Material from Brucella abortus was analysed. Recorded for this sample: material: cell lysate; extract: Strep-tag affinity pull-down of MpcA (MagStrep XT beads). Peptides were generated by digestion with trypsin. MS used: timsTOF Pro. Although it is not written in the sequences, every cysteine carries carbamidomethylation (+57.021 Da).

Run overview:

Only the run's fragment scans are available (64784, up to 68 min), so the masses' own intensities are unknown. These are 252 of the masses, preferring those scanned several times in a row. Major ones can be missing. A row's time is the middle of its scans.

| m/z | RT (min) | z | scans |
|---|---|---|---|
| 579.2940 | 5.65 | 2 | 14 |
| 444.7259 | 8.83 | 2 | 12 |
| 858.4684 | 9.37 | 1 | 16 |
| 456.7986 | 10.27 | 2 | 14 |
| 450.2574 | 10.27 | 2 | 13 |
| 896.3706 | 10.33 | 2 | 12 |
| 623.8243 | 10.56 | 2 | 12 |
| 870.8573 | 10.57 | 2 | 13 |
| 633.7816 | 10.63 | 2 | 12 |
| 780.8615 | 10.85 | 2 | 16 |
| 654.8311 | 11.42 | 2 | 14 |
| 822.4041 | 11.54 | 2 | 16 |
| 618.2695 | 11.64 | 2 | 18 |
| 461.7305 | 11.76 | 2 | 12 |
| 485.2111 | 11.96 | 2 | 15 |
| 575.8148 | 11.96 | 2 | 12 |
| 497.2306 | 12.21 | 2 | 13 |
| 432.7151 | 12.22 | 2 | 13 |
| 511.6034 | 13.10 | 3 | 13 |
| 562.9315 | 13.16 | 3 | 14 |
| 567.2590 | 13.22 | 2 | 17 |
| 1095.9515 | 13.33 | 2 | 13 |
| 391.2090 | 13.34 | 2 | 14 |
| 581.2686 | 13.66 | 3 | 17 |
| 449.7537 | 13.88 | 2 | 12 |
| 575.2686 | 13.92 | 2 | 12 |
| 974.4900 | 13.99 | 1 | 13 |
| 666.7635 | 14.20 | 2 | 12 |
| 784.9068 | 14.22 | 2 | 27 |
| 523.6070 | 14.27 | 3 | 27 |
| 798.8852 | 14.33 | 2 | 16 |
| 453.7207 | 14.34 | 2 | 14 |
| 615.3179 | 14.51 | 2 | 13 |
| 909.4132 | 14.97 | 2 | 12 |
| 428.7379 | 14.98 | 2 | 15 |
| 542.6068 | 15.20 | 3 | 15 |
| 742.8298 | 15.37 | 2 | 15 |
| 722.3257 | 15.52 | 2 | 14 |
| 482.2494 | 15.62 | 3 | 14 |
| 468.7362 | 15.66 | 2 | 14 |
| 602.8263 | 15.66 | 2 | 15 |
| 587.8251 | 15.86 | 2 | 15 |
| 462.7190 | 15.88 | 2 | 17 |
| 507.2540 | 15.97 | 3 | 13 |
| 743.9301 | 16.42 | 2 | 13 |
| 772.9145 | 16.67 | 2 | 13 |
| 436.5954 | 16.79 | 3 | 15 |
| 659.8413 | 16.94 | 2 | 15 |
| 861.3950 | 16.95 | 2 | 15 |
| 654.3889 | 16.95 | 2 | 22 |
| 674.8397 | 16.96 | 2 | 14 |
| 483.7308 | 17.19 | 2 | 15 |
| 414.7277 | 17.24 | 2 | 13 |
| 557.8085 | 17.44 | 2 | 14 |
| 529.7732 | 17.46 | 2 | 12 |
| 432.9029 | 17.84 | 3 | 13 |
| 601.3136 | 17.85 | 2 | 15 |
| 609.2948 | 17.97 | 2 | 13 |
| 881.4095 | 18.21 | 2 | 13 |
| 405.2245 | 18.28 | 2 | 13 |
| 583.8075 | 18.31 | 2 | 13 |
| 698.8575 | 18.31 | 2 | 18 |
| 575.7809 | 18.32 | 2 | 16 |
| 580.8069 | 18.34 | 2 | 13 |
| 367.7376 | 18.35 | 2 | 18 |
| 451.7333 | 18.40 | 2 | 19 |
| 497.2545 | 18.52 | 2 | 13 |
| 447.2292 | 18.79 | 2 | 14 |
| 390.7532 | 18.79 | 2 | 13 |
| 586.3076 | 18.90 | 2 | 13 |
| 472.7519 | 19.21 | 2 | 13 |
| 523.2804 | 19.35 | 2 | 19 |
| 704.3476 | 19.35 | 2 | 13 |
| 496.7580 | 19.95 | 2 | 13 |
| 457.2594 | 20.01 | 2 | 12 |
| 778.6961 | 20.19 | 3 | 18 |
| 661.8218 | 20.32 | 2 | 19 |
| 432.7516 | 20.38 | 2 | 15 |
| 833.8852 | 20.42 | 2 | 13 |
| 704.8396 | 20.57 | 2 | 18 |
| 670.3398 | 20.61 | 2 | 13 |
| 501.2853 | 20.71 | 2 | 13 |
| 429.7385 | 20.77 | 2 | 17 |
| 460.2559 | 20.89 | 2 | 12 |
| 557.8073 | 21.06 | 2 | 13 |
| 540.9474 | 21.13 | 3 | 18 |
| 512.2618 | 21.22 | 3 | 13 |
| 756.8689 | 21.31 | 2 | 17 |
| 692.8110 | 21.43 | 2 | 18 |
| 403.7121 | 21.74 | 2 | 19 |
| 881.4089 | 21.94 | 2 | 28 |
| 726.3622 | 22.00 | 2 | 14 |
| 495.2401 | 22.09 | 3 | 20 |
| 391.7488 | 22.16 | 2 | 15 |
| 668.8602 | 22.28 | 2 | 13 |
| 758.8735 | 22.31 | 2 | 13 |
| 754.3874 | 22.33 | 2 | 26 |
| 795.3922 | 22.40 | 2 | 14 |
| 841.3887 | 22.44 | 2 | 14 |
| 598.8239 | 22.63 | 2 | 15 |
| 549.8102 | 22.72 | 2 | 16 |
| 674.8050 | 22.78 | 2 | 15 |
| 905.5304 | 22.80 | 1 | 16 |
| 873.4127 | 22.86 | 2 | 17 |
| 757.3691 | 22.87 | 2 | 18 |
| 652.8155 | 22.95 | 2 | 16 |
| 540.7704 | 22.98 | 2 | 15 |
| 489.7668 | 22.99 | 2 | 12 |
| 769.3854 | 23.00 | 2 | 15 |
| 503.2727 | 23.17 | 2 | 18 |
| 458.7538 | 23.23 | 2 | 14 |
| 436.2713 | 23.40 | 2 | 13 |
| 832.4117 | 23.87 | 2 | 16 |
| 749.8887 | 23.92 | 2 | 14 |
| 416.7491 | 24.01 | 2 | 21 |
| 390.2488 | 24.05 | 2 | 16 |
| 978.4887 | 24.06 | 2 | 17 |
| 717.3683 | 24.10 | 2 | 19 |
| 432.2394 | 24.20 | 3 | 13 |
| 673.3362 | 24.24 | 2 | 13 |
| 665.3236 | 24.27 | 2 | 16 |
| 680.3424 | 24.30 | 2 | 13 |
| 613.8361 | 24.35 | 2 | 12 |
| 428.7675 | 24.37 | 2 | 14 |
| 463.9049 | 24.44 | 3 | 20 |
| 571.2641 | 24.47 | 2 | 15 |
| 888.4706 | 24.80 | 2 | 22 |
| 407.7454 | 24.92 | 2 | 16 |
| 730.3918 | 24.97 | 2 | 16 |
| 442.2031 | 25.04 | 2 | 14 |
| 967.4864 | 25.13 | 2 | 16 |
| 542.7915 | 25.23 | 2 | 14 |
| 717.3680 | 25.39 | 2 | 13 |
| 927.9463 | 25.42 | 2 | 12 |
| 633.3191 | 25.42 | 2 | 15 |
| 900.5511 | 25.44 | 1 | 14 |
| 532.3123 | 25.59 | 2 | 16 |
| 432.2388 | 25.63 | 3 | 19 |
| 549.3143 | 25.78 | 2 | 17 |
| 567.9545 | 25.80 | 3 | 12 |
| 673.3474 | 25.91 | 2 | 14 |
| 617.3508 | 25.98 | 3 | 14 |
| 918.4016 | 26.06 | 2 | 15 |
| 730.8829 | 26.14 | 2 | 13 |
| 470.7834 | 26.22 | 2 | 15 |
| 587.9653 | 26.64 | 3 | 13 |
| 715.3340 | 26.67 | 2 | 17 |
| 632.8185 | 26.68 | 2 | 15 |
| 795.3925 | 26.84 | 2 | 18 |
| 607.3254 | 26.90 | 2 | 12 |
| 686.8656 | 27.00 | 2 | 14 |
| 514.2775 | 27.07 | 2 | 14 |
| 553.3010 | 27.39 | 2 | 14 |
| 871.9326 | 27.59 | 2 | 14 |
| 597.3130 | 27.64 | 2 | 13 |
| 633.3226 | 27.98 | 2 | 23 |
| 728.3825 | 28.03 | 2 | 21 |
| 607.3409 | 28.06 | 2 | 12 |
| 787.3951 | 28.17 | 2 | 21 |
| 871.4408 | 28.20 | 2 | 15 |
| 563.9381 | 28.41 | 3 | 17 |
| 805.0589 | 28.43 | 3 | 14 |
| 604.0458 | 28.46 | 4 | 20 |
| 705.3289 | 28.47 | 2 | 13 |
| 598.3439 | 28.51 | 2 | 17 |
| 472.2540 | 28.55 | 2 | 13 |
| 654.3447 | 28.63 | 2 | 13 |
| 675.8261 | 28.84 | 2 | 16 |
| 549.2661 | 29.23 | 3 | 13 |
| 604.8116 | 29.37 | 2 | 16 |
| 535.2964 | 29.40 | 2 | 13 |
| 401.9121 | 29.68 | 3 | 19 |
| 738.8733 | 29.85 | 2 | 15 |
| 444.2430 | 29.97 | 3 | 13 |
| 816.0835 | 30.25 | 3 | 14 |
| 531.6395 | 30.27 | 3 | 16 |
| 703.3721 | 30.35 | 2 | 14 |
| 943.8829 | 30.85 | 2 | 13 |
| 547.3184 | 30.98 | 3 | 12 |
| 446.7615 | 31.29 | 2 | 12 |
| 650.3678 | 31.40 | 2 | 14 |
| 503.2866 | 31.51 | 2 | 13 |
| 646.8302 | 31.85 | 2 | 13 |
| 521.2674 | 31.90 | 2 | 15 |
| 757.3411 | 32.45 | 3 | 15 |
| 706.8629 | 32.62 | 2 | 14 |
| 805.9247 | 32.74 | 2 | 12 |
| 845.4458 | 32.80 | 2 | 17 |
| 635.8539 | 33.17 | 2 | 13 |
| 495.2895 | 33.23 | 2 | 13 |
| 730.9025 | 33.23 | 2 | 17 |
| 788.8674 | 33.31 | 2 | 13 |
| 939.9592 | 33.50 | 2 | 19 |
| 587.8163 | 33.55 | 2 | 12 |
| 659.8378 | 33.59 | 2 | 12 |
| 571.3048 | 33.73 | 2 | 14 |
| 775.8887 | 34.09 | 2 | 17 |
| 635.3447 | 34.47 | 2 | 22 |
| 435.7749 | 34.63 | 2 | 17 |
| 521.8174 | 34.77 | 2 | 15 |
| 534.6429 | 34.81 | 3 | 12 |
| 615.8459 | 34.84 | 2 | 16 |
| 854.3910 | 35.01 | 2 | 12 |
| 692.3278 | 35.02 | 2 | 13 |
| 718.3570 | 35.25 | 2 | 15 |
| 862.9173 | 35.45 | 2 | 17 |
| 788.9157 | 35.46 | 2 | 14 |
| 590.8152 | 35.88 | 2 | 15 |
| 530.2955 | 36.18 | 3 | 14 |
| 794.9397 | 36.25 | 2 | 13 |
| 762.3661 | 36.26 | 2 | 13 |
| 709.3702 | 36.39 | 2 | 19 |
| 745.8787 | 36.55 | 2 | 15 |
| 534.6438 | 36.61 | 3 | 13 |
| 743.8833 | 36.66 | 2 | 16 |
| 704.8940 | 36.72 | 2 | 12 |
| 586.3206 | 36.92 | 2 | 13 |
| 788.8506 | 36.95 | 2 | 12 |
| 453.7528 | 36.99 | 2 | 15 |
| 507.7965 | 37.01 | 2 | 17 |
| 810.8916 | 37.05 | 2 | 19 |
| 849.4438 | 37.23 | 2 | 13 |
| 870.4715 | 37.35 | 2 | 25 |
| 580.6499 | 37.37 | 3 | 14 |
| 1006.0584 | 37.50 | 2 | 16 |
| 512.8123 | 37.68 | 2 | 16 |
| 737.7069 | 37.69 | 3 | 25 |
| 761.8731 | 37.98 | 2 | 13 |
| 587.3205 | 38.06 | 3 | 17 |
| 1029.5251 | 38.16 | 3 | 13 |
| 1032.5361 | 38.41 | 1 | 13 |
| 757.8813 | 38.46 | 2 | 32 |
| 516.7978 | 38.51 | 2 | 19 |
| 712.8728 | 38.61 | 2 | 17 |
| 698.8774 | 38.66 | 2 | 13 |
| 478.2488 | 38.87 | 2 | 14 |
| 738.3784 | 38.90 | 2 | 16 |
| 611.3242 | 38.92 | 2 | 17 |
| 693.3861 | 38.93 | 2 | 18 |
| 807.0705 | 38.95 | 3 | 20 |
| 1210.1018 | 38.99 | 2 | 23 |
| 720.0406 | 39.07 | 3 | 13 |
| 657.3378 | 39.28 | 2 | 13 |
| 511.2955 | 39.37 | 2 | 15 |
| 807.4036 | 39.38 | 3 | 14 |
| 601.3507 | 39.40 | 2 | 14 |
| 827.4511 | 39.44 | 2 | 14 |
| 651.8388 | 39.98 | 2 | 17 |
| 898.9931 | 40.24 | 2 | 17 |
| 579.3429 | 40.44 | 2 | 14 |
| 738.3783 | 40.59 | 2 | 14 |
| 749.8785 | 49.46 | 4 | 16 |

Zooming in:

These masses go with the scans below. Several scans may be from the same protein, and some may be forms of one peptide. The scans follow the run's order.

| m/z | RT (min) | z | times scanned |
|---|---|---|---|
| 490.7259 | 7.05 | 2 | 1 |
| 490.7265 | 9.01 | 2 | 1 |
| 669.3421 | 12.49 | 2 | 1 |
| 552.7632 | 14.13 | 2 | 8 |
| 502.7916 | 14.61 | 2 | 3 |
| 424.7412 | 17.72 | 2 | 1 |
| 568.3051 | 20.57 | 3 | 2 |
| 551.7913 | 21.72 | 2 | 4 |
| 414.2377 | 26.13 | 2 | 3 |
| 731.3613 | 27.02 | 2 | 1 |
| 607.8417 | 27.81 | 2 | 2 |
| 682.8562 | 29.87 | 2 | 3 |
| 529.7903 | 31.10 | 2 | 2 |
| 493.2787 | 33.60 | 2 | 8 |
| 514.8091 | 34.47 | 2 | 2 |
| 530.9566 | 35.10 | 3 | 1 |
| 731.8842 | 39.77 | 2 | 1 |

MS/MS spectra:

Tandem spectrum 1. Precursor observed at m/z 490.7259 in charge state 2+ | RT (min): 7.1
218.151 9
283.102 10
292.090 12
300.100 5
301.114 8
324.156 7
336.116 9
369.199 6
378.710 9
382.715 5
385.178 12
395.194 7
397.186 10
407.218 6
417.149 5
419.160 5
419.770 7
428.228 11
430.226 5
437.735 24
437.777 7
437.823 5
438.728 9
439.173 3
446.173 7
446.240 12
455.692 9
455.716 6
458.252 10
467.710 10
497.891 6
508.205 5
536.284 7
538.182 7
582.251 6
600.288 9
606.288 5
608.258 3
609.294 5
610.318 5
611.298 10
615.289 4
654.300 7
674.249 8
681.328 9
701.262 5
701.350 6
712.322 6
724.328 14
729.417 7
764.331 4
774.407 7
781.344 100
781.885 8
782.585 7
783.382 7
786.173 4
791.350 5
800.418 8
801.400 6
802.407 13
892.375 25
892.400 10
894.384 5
Fragment ions:
  446.240 y4
  609.294 y5 +Y
  724.328 y6 +D
  781.344 y7 +G
  428.228 y4-H2O
  764.331 y7-NH3
  892.375 y8-NH3
  301.114 internal QGD
  336.116 internal GDY
Plausible peptides:
* AQGDYEAAR (confidence 0.99)

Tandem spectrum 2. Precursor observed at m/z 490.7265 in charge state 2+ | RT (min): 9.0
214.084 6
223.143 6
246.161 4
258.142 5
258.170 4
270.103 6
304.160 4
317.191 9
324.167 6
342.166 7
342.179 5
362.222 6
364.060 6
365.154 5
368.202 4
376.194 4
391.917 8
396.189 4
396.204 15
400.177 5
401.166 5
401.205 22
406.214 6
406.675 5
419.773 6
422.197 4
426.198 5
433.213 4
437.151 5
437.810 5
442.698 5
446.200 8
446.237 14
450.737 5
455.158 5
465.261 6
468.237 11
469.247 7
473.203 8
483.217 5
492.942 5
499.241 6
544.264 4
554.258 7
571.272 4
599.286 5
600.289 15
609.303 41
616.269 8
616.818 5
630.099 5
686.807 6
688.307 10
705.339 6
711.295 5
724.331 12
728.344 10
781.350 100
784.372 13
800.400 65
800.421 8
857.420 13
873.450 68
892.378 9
The same precursor as scan 1, but 2 min later. Shared peaks include scan 1's y4, y5, y6 and y7.
Fragment ions:
  246.161 y2 +AR
  317.191 y3 +A
  446.237 y4 +E
  609.303 y5 +Y
  724.331 y6 +D
  781.350 y7 +G
  892.378 y8-NH3
  446.200 y8-H2O²⁺
Plausible peptides:
* AQGDYEAAR (confidence 0.99)

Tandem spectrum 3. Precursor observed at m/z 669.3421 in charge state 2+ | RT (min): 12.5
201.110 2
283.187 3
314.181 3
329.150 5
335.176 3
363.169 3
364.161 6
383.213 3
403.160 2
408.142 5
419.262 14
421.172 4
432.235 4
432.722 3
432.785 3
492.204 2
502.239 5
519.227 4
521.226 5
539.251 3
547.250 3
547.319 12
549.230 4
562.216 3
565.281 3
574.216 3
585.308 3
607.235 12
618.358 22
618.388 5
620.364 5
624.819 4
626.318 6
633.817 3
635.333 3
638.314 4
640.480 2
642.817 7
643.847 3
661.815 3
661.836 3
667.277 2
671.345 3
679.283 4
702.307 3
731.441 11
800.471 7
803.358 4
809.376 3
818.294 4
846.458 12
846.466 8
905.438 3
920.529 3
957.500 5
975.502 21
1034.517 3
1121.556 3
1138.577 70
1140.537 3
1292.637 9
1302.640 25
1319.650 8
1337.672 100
Fragment ions: no assignments
Plausible peptides: no peptide assigned

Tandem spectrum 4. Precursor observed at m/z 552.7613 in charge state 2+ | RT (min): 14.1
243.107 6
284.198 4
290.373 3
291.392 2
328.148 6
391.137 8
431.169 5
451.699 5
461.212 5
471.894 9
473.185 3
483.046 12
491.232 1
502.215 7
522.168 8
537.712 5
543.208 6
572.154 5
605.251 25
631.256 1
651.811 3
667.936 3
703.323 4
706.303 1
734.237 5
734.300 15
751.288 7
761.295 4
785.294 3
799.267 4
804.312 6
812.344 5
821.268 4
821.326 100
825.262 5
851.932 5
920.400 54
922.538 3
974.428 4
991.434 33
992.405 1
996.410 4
Fragment ions:
  605.251 y5
  734.300 y6 +E
  821.326 y7 +S
  920.400 y8 +V
  991.434 y9 +A
  284.198 b3 +IAV
  804.312 y7-NH3
  451.699 y8-H2O²⁺
Plausible peptides:
* IAVSEDDAER (confidence 0.99)

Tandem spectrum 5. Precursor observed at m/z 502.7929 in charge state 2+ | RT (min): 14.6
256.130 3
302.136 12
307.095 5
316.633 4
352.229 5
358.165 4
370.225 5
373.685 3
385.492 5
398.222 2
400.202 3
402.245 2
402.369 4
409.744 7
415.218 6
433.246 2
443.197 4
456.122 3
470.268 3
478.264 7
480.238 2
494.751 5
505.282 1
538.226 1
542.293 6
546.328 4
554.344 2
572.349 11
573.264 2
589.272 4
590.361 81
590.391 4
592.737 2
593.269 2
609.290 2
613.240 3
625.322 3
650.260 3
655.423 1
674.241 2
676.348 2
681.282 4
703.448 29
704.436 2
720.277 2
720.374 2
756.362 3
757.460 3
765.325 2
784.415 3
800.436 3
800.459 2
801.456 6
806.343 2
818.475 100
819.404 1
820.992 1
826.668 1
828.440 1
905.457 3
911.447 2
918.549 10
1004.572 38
Fragment ions:
  590.361 y5
  703.448 y6 +I
  352.229 y6²⁺
  818.475 y7 +D
  409.744 y7²⁺
  302.136 b3 +SVD
  415.218 b4 +I
  572.349 y5-H2O
  800.459 y7-H2O
  801.456 y7-NH3
  1004.572 prec
Plausible peptides:
* SVDISTVKR (confidence 0.90)

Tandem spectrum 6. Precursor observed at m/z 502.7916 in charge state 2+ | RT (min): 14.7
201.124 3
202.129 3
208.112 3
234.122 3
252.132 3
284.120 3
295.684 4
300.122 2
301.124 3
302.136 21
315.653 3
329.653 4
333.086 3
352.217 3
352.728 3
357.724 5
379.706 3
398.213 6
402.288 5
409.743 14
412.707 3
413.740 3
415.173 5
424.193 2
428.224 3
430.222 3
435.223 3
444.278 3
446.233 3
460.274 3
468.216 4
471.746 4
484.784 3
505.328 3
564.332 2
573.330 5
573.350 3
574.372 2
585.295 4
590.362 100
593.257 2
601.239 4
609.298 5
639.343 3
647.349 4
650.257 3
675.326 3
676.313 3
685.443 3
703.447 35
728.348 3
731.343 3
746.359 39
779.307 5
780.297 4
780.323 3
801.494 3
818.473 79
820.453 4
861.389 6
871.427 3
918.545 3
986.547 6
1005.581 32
Same precursor as scan 5 and at about the same time. Shared peaks include that scan's b3, y5, y6, y7 and y7²⁺.
Fragment ions:
  402.288 y3 +VKR
  590.362 y5 +ST
  295.684 y5²⁺
  703.447 y6 +I
  818.473 y7 +D
  409.743 y7²⁺
  302.136 b3 +SVD
  573.330 y5-NH3
  685.443 y6-H2O
  284.120 b3-H2O
  585.295 b6-H2O
  201.124 internal IS
Plausible peptides:
* SVDISTVKR (confidence 0.99)
Probable co-eluting peptide: FLHYNANK, 2+, precursor 503.76. Ions: y4 446.233, y5 609.298, b5 675.326, b6 746.359

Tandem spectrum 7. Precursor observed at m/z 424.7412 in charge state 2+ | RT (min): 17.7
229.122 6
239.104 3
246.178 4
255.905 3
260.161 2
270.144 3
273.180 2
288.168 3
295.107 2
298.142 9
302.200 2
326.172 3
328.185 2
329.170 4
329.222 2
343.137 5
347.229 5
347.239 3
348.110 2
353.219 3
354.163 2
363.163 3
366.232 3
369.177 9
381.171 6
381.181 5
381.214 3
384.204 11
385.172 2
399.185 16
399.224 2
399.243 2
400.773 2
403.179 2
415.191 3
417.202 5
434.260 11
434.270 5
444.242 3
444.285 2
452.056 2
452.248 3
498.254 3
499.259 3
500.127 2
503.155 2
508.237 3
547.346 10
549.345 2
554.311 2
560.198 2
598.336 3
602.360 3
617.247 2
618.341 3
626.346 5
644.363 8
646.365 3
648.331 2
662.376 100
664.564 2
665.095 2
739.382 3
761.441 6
Compared with scan 6, the neutral mass is about 156.10 Da lighter. Moved by the same mass: that scan's y5 to 434.260 (y4 here), y6 to 547.346 (y5 here), y7 to 662.376 (y6 here).
Fragment ions:
  246.178 y2 +VK
  347.229 y3 +T
  434.260 y4 +S
  547.346 y5 +I
  662.376 y6 +D
  761.441 y7 +V
  329.222 y3-H2O
  644.363 y6-H2O
  328.185 internal VDI
Plausible peptides:
* SVDISTVK (confidence 0.99)

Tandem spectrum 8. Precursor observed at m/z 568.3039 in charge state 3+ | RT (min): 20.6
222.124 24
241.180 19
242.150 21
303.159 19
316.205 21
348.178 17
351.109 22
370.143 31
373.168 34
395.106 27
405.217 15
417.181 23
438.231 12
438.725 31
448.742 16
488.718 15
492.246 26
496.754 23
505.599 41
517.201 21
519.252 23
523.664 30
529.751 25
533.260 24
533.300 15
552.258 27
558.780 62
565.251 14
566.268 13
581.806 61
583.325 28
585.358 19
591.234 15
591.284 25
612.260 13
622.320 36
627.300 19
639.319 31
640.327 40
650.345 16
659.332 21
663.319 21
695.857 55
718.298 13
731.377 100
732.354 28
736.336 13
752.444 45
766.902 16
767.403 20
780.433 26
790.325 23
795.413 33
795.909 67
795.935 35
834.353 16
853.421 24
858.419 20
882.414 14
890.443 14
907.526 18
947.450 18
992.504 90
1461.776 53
Fragment ions:
  405.217 y3 +ETR
  533.300 y4 +K
  992.504 y8
  496.754 y8²⁺
  581.806 y10²⁺ +GL
  639.319 y11²⁺ +D
  695.857 y12²⁺ +L
  1461.776 y13 +A
  731.377 y13²⁺
  766.902 y14²⁺ +A
  795.413 y15²⁺ +G
  242.150 b3 +LGA
  780.433 b9-H2O
  767.403 y14²⁺ isotope
Plausible peptides:
* LGAALDGLSEKDKETR (confidence 0.99)

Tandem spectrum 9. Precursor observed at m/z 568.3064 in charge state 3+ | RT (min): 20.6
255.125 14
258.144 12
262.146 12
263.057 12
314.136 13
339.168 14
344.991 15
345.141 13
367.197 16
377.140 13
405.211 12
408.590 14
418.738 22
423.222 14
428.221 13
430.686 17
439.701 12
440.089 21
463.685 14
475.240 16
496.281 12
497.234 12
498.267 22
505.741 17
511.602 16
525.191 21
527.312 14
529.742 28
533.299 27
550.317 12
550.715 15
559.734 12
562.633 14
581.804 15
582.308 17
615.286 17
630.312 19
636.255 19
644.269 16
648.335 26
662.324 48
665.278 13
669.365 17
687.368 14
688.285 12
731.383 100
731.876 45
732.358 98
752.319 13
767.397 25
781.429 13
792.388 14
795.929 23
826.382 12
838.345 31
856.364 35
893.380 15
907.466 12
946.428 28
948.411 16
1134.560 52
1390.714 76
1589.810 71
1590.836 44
Same precursor as scan 8 and at about the same time. Shared peaks include that scan's y3, y4, y10²⁺ and y13²⁺.
Fragment ions:
  405.211 y3 +ETR
  533.299 y4 +K
  648.335 y5 +D
  581.804 y10²⁺
  1390.714 y12 +LD
  731.383 y13²⁺ +A
  511.602 y14³⁺ +A
  1589.810 y15 +G
  630.312 y5-H2O
  562.633 prec-NH3³⁺
  258.144 internal GLS
  582.308 y10²⁺ isotope
Plausible peptides:
* LGAALDGLSEKDKETR (confidence 0.90)

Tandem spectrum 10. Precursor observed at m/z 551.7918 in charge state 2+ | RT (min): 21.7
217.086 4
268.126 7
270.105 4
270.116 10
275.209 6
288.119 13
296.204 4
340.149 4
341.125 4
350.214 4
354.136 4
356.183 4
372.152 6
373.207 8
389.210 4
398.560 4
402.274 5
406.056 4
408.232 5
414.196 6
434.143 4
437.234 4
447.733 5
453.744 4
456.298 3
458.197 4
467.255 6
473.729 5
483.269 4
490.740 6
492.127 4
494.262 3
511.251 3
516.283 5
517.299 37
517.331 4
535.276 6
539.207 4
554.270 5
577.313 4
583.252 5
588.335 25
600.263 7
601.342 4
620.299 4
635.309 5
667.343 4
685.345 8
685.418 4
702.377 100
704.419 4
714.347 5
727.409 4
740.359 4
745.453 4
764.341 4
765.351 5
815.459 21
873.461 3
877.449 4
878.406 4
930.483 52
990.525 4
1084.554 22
Fragment ions:
  402.274 y4
  517.299 y5 +D
  588.335 y6 +A
  702.377 y7 +N
  815.459 y8 +I
  408.232 y8²⁺
  930.483 y9 +D
  288.119 b3 +ATD
  685.345 y7-NH3
  270.105 b3-H2O
  372.152 internal NADA
  414.196 internal DINA
Plausible peptides:
* ATDINADALAK (confidence 0.99)

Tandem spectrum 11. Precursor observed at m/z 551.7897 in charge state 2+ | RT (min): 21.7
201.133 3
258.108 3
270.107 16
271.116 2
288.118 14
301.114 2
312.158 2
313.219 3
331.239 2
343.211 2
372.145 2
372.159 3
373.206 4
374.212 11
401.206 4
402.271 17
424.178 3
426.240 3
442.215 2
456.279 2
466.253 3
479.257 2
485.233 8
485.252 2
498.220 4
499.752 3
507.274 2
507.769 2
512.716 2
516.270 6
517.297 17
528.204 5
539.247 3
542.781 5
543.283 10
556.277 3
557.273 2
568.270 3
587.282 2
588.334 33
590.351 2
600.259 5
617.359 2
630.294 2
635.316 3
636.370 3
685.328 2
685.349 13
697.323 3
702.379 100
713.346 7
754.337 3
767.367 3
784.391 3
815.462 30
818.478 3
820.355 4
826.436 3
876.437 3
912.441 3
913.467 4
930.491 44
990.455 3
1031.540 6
Same precursor as scan 10 and at about the same time. Shared peaks include scan 10's b3, y4, y5, y6, y7, y8 and y9.
Fragment ions:
  331.239 y3 +LAK
  402.271 y4 +A
  517.297 y5 +D
  588.334 y6 +A
  702.379 y7 +N
  815.462 y8 +I
  930.491 y9 +D
  1031.540 y10 +T
  516.270 y10²⁺
  288.118 b3 +ATD
  401.206 b4 +I
  685.349 y7-NH3
  913.467 y9-NH3
  507.274 y10-H2O²⁺
  270.107 b3-H2O
  498.220 b5-NH3
  568.270 b6-H2O
  754.337 b8-H2O
  373.206 a4
  542.781 prec-H2O²⁺
  543.283 prec-NH3²⁺
  258.108 internal ADA
  301.114 internal NAD
Plausible peptides:
* ATDINADALAK (confidence 0.99)

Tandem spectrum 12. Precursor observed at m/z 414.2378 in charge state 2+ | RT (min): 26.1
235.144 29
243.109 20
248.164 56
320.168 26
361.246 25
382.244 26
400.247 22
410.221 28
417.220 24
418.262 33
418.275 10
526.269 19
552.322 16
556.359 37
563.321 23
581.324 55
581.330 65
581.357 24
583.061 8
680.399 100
Fragment ions:
  248.164 y2 +TK
  361.246 y3 +L
  418.262 y4 +G
  581.330 y5 +Y
  680.399 y6 +V
  563.321 y5-H2O
Plausible peptides:
* FVYGLTK (confidence 0.99)

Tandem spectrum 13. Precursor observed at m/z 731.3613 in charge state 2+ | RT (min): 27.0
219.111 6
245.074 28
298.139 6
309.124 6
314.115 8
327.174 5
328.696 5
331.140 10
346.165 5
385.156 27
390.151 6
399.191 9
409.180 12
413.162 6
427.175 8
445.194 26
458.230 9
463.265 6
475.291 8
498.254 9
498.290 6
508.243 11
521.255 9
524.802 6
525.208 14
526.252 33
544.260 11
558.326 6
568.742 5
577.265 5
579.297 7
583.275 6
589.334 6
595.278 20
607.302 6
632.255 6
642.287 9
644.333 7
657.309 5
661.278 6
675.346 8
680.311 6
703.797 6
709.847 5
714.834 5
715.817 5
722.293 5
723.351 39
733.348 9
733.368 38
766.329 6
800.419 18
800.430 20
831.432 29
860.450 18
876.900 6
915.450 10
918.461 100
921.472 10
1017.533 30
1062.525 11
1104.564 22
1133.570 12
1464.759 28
Fragment ions:
  675.346 y6
  831.432 y8 +VG
  918.461 y9 +S
  1017.533 y10 +V
  1104.564 y11 +S
  245.074 b2 +ED
  445.194 b4 +LS
  544.260 b5 +V
  526.252 b5-H2O
Plausible peptides:
* EDLSVSVGNDTVAR (confidence 0.90)
Probable co-eluting peptide: QAMAFDPNNSQIK, 2+, precursor 732.35. Ions: y4 475.291, y5 589.334, y7 800.430, y8 915.450, y9 1062.525

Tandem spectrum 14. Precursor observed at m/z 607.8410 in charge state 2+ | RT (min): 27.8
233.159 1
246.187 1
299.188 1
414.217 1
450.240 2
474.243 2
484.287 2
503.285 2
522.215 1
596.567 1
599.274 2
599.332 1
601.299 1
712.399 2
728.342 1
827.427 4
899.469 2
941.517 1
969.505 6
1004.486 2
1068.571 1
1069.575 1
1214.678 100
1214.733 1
Fragment ions:
  503.285 y5
  484.287 b4
  299.188 b5²⁺ +L
  712.399 b6 +D
  827.427 b7 +D
  414.217 b7²⁺
  969.505 b9 +AA
  1068.571 b10 +V
  599.332 prec-NH3²⁺
  1214.678 prec
  1069.575 b10 isotope
Plausible peptides:
* RLDVLDDAAVK (confidence 0.99)

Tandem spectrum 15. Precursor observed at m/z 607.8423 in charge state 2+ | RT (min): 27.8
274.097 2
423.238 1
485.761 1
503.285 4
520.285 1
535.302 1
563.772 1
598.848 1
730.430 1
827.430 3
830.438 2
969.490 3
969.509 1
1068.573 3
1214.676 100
Same precursor as scan 14 and at about the same time. The peaks in common include scan 14's b7, b9, b10 and y5.
Fragment ions:
  503.285 y5
  827.430 b7
  969.509 b9 +AA
  1068.573 b10 +V
  1214.676 prec
Plausible peptides:
* RLDVLDDAAVK (confidence 0.90)

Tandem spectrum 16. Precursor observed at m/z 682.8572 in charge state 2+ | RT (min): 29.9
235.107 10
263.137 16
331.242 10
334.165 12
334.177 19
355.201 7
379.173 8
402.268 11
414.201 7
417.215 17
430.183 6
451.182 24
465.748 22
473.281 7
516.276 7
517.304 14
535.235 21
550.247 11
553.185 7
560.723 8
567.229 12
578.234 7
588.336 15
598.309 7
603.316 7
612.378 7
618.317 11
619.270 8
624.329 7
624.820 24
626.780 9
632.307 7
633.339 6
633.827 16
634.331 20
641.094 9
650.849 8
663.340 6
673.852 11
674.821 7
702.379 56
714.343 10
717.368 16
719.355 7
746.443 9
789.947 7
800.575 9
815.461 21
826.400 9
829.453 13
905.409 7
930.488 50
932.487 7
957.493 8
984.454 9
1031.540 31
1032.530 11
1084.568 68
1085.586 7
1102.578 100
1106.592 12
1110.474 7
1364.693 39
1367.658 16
Compared with scan 10, this peptide measures about 262.13 Da heavier. The peaks in common include scan 10's y4, y5, y6, y7, y8 and y9. Shifted by that mass: scan 10's b3 to 550.247 (b5 here).
Fragment ions:
  402.268 y4
  517.304 y5 +D
  588.336 y6 +A
  702.379 y7 +N
  815.461 y8 +I
  930.488 y9 +D
  465.748 y9²⁺
  1031.540 y10 +T
  516.276 y10²⁺
  1102.578 y11 +A
  263.137 b2 +VY
  334.177 b3 +A
  550.247 b5 +TD
  663.340 b6 +I
  1084.568 y11-H2O
  624.329 y12-H2O²⁺
  624.820 y12-NH3²⁺
  417.215 b4-H2O
  673.852 prec-H2O²⁺
  235.107 internal YA
  414.201 internal DINA
  451.182 internal YATD
Plausible peptides:
* VYATDINADALAK (confidence 0.99)

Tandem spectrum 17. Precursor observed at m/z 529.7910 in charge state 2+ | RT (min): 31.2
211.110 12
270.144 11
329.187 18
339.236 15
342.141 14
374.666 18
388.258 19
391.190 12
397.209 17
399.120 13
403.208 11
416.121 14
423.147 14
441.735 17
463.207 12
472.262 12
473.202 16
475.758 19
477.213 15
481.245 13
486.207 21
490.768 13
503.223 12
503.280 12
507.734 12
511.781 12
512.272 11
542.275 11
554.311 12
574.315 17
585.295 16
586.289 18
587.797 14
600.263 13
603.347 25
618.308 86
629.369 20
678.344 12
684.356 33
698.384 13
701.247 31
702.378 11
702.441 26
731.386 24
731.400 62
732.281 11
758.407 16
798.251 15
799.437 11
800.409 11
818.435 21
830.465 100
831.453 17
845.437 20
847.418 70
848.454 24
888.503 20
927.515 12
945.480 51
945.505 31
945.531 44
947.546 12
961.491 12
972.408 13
Fragment ions:
  388.258 y4
  503.280 y5 +D
  618.308 y6 +D
  731.400 y7 +L
  830.465 y8 +V
  945.480 y9 +D
  211.110 b2-H2O
Plausible peptides:
* LDVLDDAAVK (confidence 0.99)

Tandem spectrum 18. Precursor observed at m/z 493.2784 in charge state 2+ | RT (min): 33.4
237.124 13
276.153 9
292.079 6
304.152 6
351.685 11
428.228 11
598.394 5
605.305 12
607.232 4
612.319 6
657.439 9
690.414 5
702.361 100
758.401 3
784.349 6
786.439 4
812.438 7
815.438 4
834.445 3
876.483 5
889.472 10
Fragment ions:
  605.305 y5
  702.361 y6 +P
  351.685 y6²⁺
  815.438 y7 +L
Plausible peptides:
* AVLPGMLER (confidence 0.90)

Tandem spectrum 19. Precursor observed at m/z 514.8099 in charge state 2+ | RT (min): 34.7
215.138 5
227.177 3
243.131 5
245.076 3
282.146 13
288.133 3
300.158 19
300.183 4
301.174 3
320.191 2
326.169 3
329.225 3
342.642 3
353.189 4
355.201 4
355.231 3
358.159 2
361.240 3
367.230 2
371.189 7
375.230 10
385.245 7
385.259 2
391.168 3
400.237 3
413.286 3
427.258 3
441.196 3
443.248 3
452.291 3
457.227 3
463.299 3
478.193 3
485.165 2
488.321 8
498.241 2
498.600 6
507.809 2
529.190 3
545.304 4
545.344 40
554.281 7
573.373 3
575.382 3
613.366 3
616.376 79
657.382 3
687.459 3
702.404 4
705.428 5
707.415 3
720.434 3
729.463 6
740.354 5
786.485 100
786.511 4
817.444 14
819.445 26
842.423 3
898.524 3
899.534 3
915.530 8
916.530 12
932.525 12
Fragment ions:
  375.230 y3 +VTR
  488.321 y4 +I
  545.344 y5 +G
  616.376 y6 +A
  729.463 y7 +I
  786.485 y8 +G
  915.530 y9 +E
  243.131 b2 +LE
  300.158 b3 +G
  300.183 y6-NH3²⁺
  282.146 b3-H2O
  215.138 a2
Plausible peptides:
* LEGIAGIVTR (confidence 0.99)

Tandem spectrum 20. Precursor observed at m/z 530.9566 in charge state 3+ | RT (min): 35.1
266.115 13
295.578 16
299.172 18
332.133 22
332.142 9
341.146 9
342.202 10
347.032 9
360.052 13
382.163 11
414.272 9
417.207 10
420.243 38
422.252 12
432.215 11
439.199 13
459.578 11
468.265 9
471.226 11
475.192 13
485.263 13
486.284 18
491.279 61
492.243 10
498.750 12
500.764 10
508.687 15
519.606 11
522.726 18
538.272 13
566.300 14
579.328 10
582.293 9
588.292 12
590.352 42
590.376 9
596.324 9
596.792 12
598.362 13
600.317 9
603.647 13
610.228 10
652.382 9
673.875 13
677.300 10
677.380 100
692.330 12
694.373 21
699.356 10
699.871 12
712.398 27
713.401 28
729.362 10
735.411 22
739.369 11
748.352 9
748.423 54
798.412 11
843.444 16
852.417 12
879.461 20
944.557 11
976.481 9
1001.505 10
Fragment ions:
  420.243 y4
  491.279 y5 +A
  590.352 y6 +V
  677.380 y7 +S
  748.423 y8 +A
  879.461 y9 +M
  485.263 b5
  598.362 b6 +I
  712.398 b7 +N
  843.444 b8 +M
  1001.505 b10 +AS
  976.481 y10-NH3
  492.243 b10-H2O²⁺
Plausible peptides:
* KDGAIINMASVASSVK (confidence 0.99)

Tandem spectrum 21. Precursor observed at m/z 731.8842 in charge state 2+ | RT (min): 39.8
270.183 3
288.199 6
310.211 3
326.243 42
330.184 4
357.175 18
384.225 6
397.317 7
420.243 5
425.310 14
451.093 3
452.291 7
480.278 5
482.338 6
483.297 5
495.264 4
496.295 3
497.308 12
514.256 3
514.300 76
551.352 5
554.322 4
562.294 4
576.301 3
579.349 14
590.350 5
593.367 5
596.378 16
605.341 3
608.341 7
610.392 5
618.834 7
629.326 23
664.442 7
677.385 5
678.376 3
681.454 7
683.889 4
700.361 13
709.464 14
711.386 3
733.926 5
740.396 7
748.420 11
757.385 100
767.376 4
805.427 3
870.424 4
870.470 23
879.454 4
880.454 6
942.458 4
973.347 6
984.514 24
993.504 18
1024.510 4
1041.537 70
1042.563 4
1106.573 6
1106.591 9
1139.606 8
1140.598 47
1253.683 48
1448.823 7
Compared with scan 20, the neutral mass is about 128.09 Da lighter. The peaks in common include scan 20's y4, y6, y7, y8 and y9. Moved by the same mass: scan 20's b5 to 357.175 (b4 here).
Fragment ions:
  420.243 y4
  590.350 y6 +VA
  677.385 y7 +S
  748.420 y8 +A
  879.454 y9 +M
  993.504 y10 +N
  1106.591 y11 +I
  357.175 b4
  330.184 y7-H2O²⁺
Plausible peptides:
* DGAIINMASVASSVK (confidence 0.90)

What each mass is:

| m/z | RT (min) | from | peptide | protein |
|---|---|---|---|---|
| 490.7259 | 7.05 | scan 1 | AQGDYEAAR | Oxidoreductase, short chain dehydrogenase/reductase family (Q57FD9) |
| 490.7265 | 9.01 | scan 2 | AQGDYEAAR | Oxidoreductase, short chain dehydrogenase/reductase family (Q57FD9) |
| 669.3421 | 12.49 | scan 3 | unlabelled | - |
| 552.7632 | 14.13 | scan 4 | IAVSEDDAER | gatC |
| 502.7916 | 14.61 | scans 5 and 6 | SVDISTVKR | gatC |
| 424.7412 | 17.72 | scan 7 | SVDISTVK | gatC |
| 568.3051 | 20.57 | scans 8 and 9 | LGAALDGLSEKDKETR | Biopolymer transport protein ExbD (Q57BL0) |
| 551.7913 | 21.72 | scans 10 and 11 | ATDINADALAK | Oxidoreductase, short chain dehydrogenase/reductase family (Q57FD9) |
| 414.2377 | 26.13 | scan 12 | FVYGLTK | Oxidoreductase, short chain dehydrogenase/reductase family (Q57FD9) |
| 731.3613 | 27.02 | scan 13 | EDLSVSVGNDTVAR | Biopolymer transport protein ExbD (Q57BL0) |
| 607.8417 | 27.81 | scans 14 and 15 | RLDVLDDAAVK | Oxidoreductase, short chain dehydrogenase/reductase family (Q57FD9) |
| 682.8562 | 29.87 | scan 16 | VYATDINADALAK | Oxidoreductase, short chain dehydrogenase/reductase family (Q57FD9) |
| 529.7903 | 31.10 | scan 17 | LDVLDDAAVK | Oxidoreductase, short chain dehydrogenase/reductase family (Q57FD9) |
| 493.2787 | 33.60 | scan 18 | AVLPGMLER | Oxidoreductase, short chain dehydrogenase/reductase family (Q57FD9) |
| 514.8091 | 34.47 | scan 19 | LEGIAGIVTR | Oxidoreductase, short chain dehydrogenase/reductase family (Q57FD9) |
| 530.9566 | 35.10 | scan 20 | KDGAIINMASVASSVK | Oxidoreductase, short chain dehydrogenase/reductase family (Q57FD9) |
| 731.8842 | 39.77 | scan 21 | DGAIINMASVASSVK | Oxidoreductase, short chain dehydrogenase/reductase family (Q57FD9) |

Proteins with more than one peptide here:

- Scans 1, 2, 10, 11, 12, 14, 15, 16, 17, 18, 19, 20 and 21: 10 peptides of Oxidoreductase, short chain dehydrogenase/reductase family (BruAb1_0238, Q57FD9). These scans cover residues 34-67, 116-140, 146-152 and 192-200 of its 244 residues.
- Scans 4, 5, 6 and 7: 3 peptides of Aspartyl/glutamyl-tRNA(Asn/Gln) amidotransferase subunit C (gatC, Q577Z4). These scans cover residues 2-10 and 17-26 of its 95 residues.
- Scans 8, 9 and 13: 2 peptides of Biopolymer transport protein ExbD (BruAb1_1654, Q57BL0). These scans cover residues 71-84 and 87-102 of its 164 residues.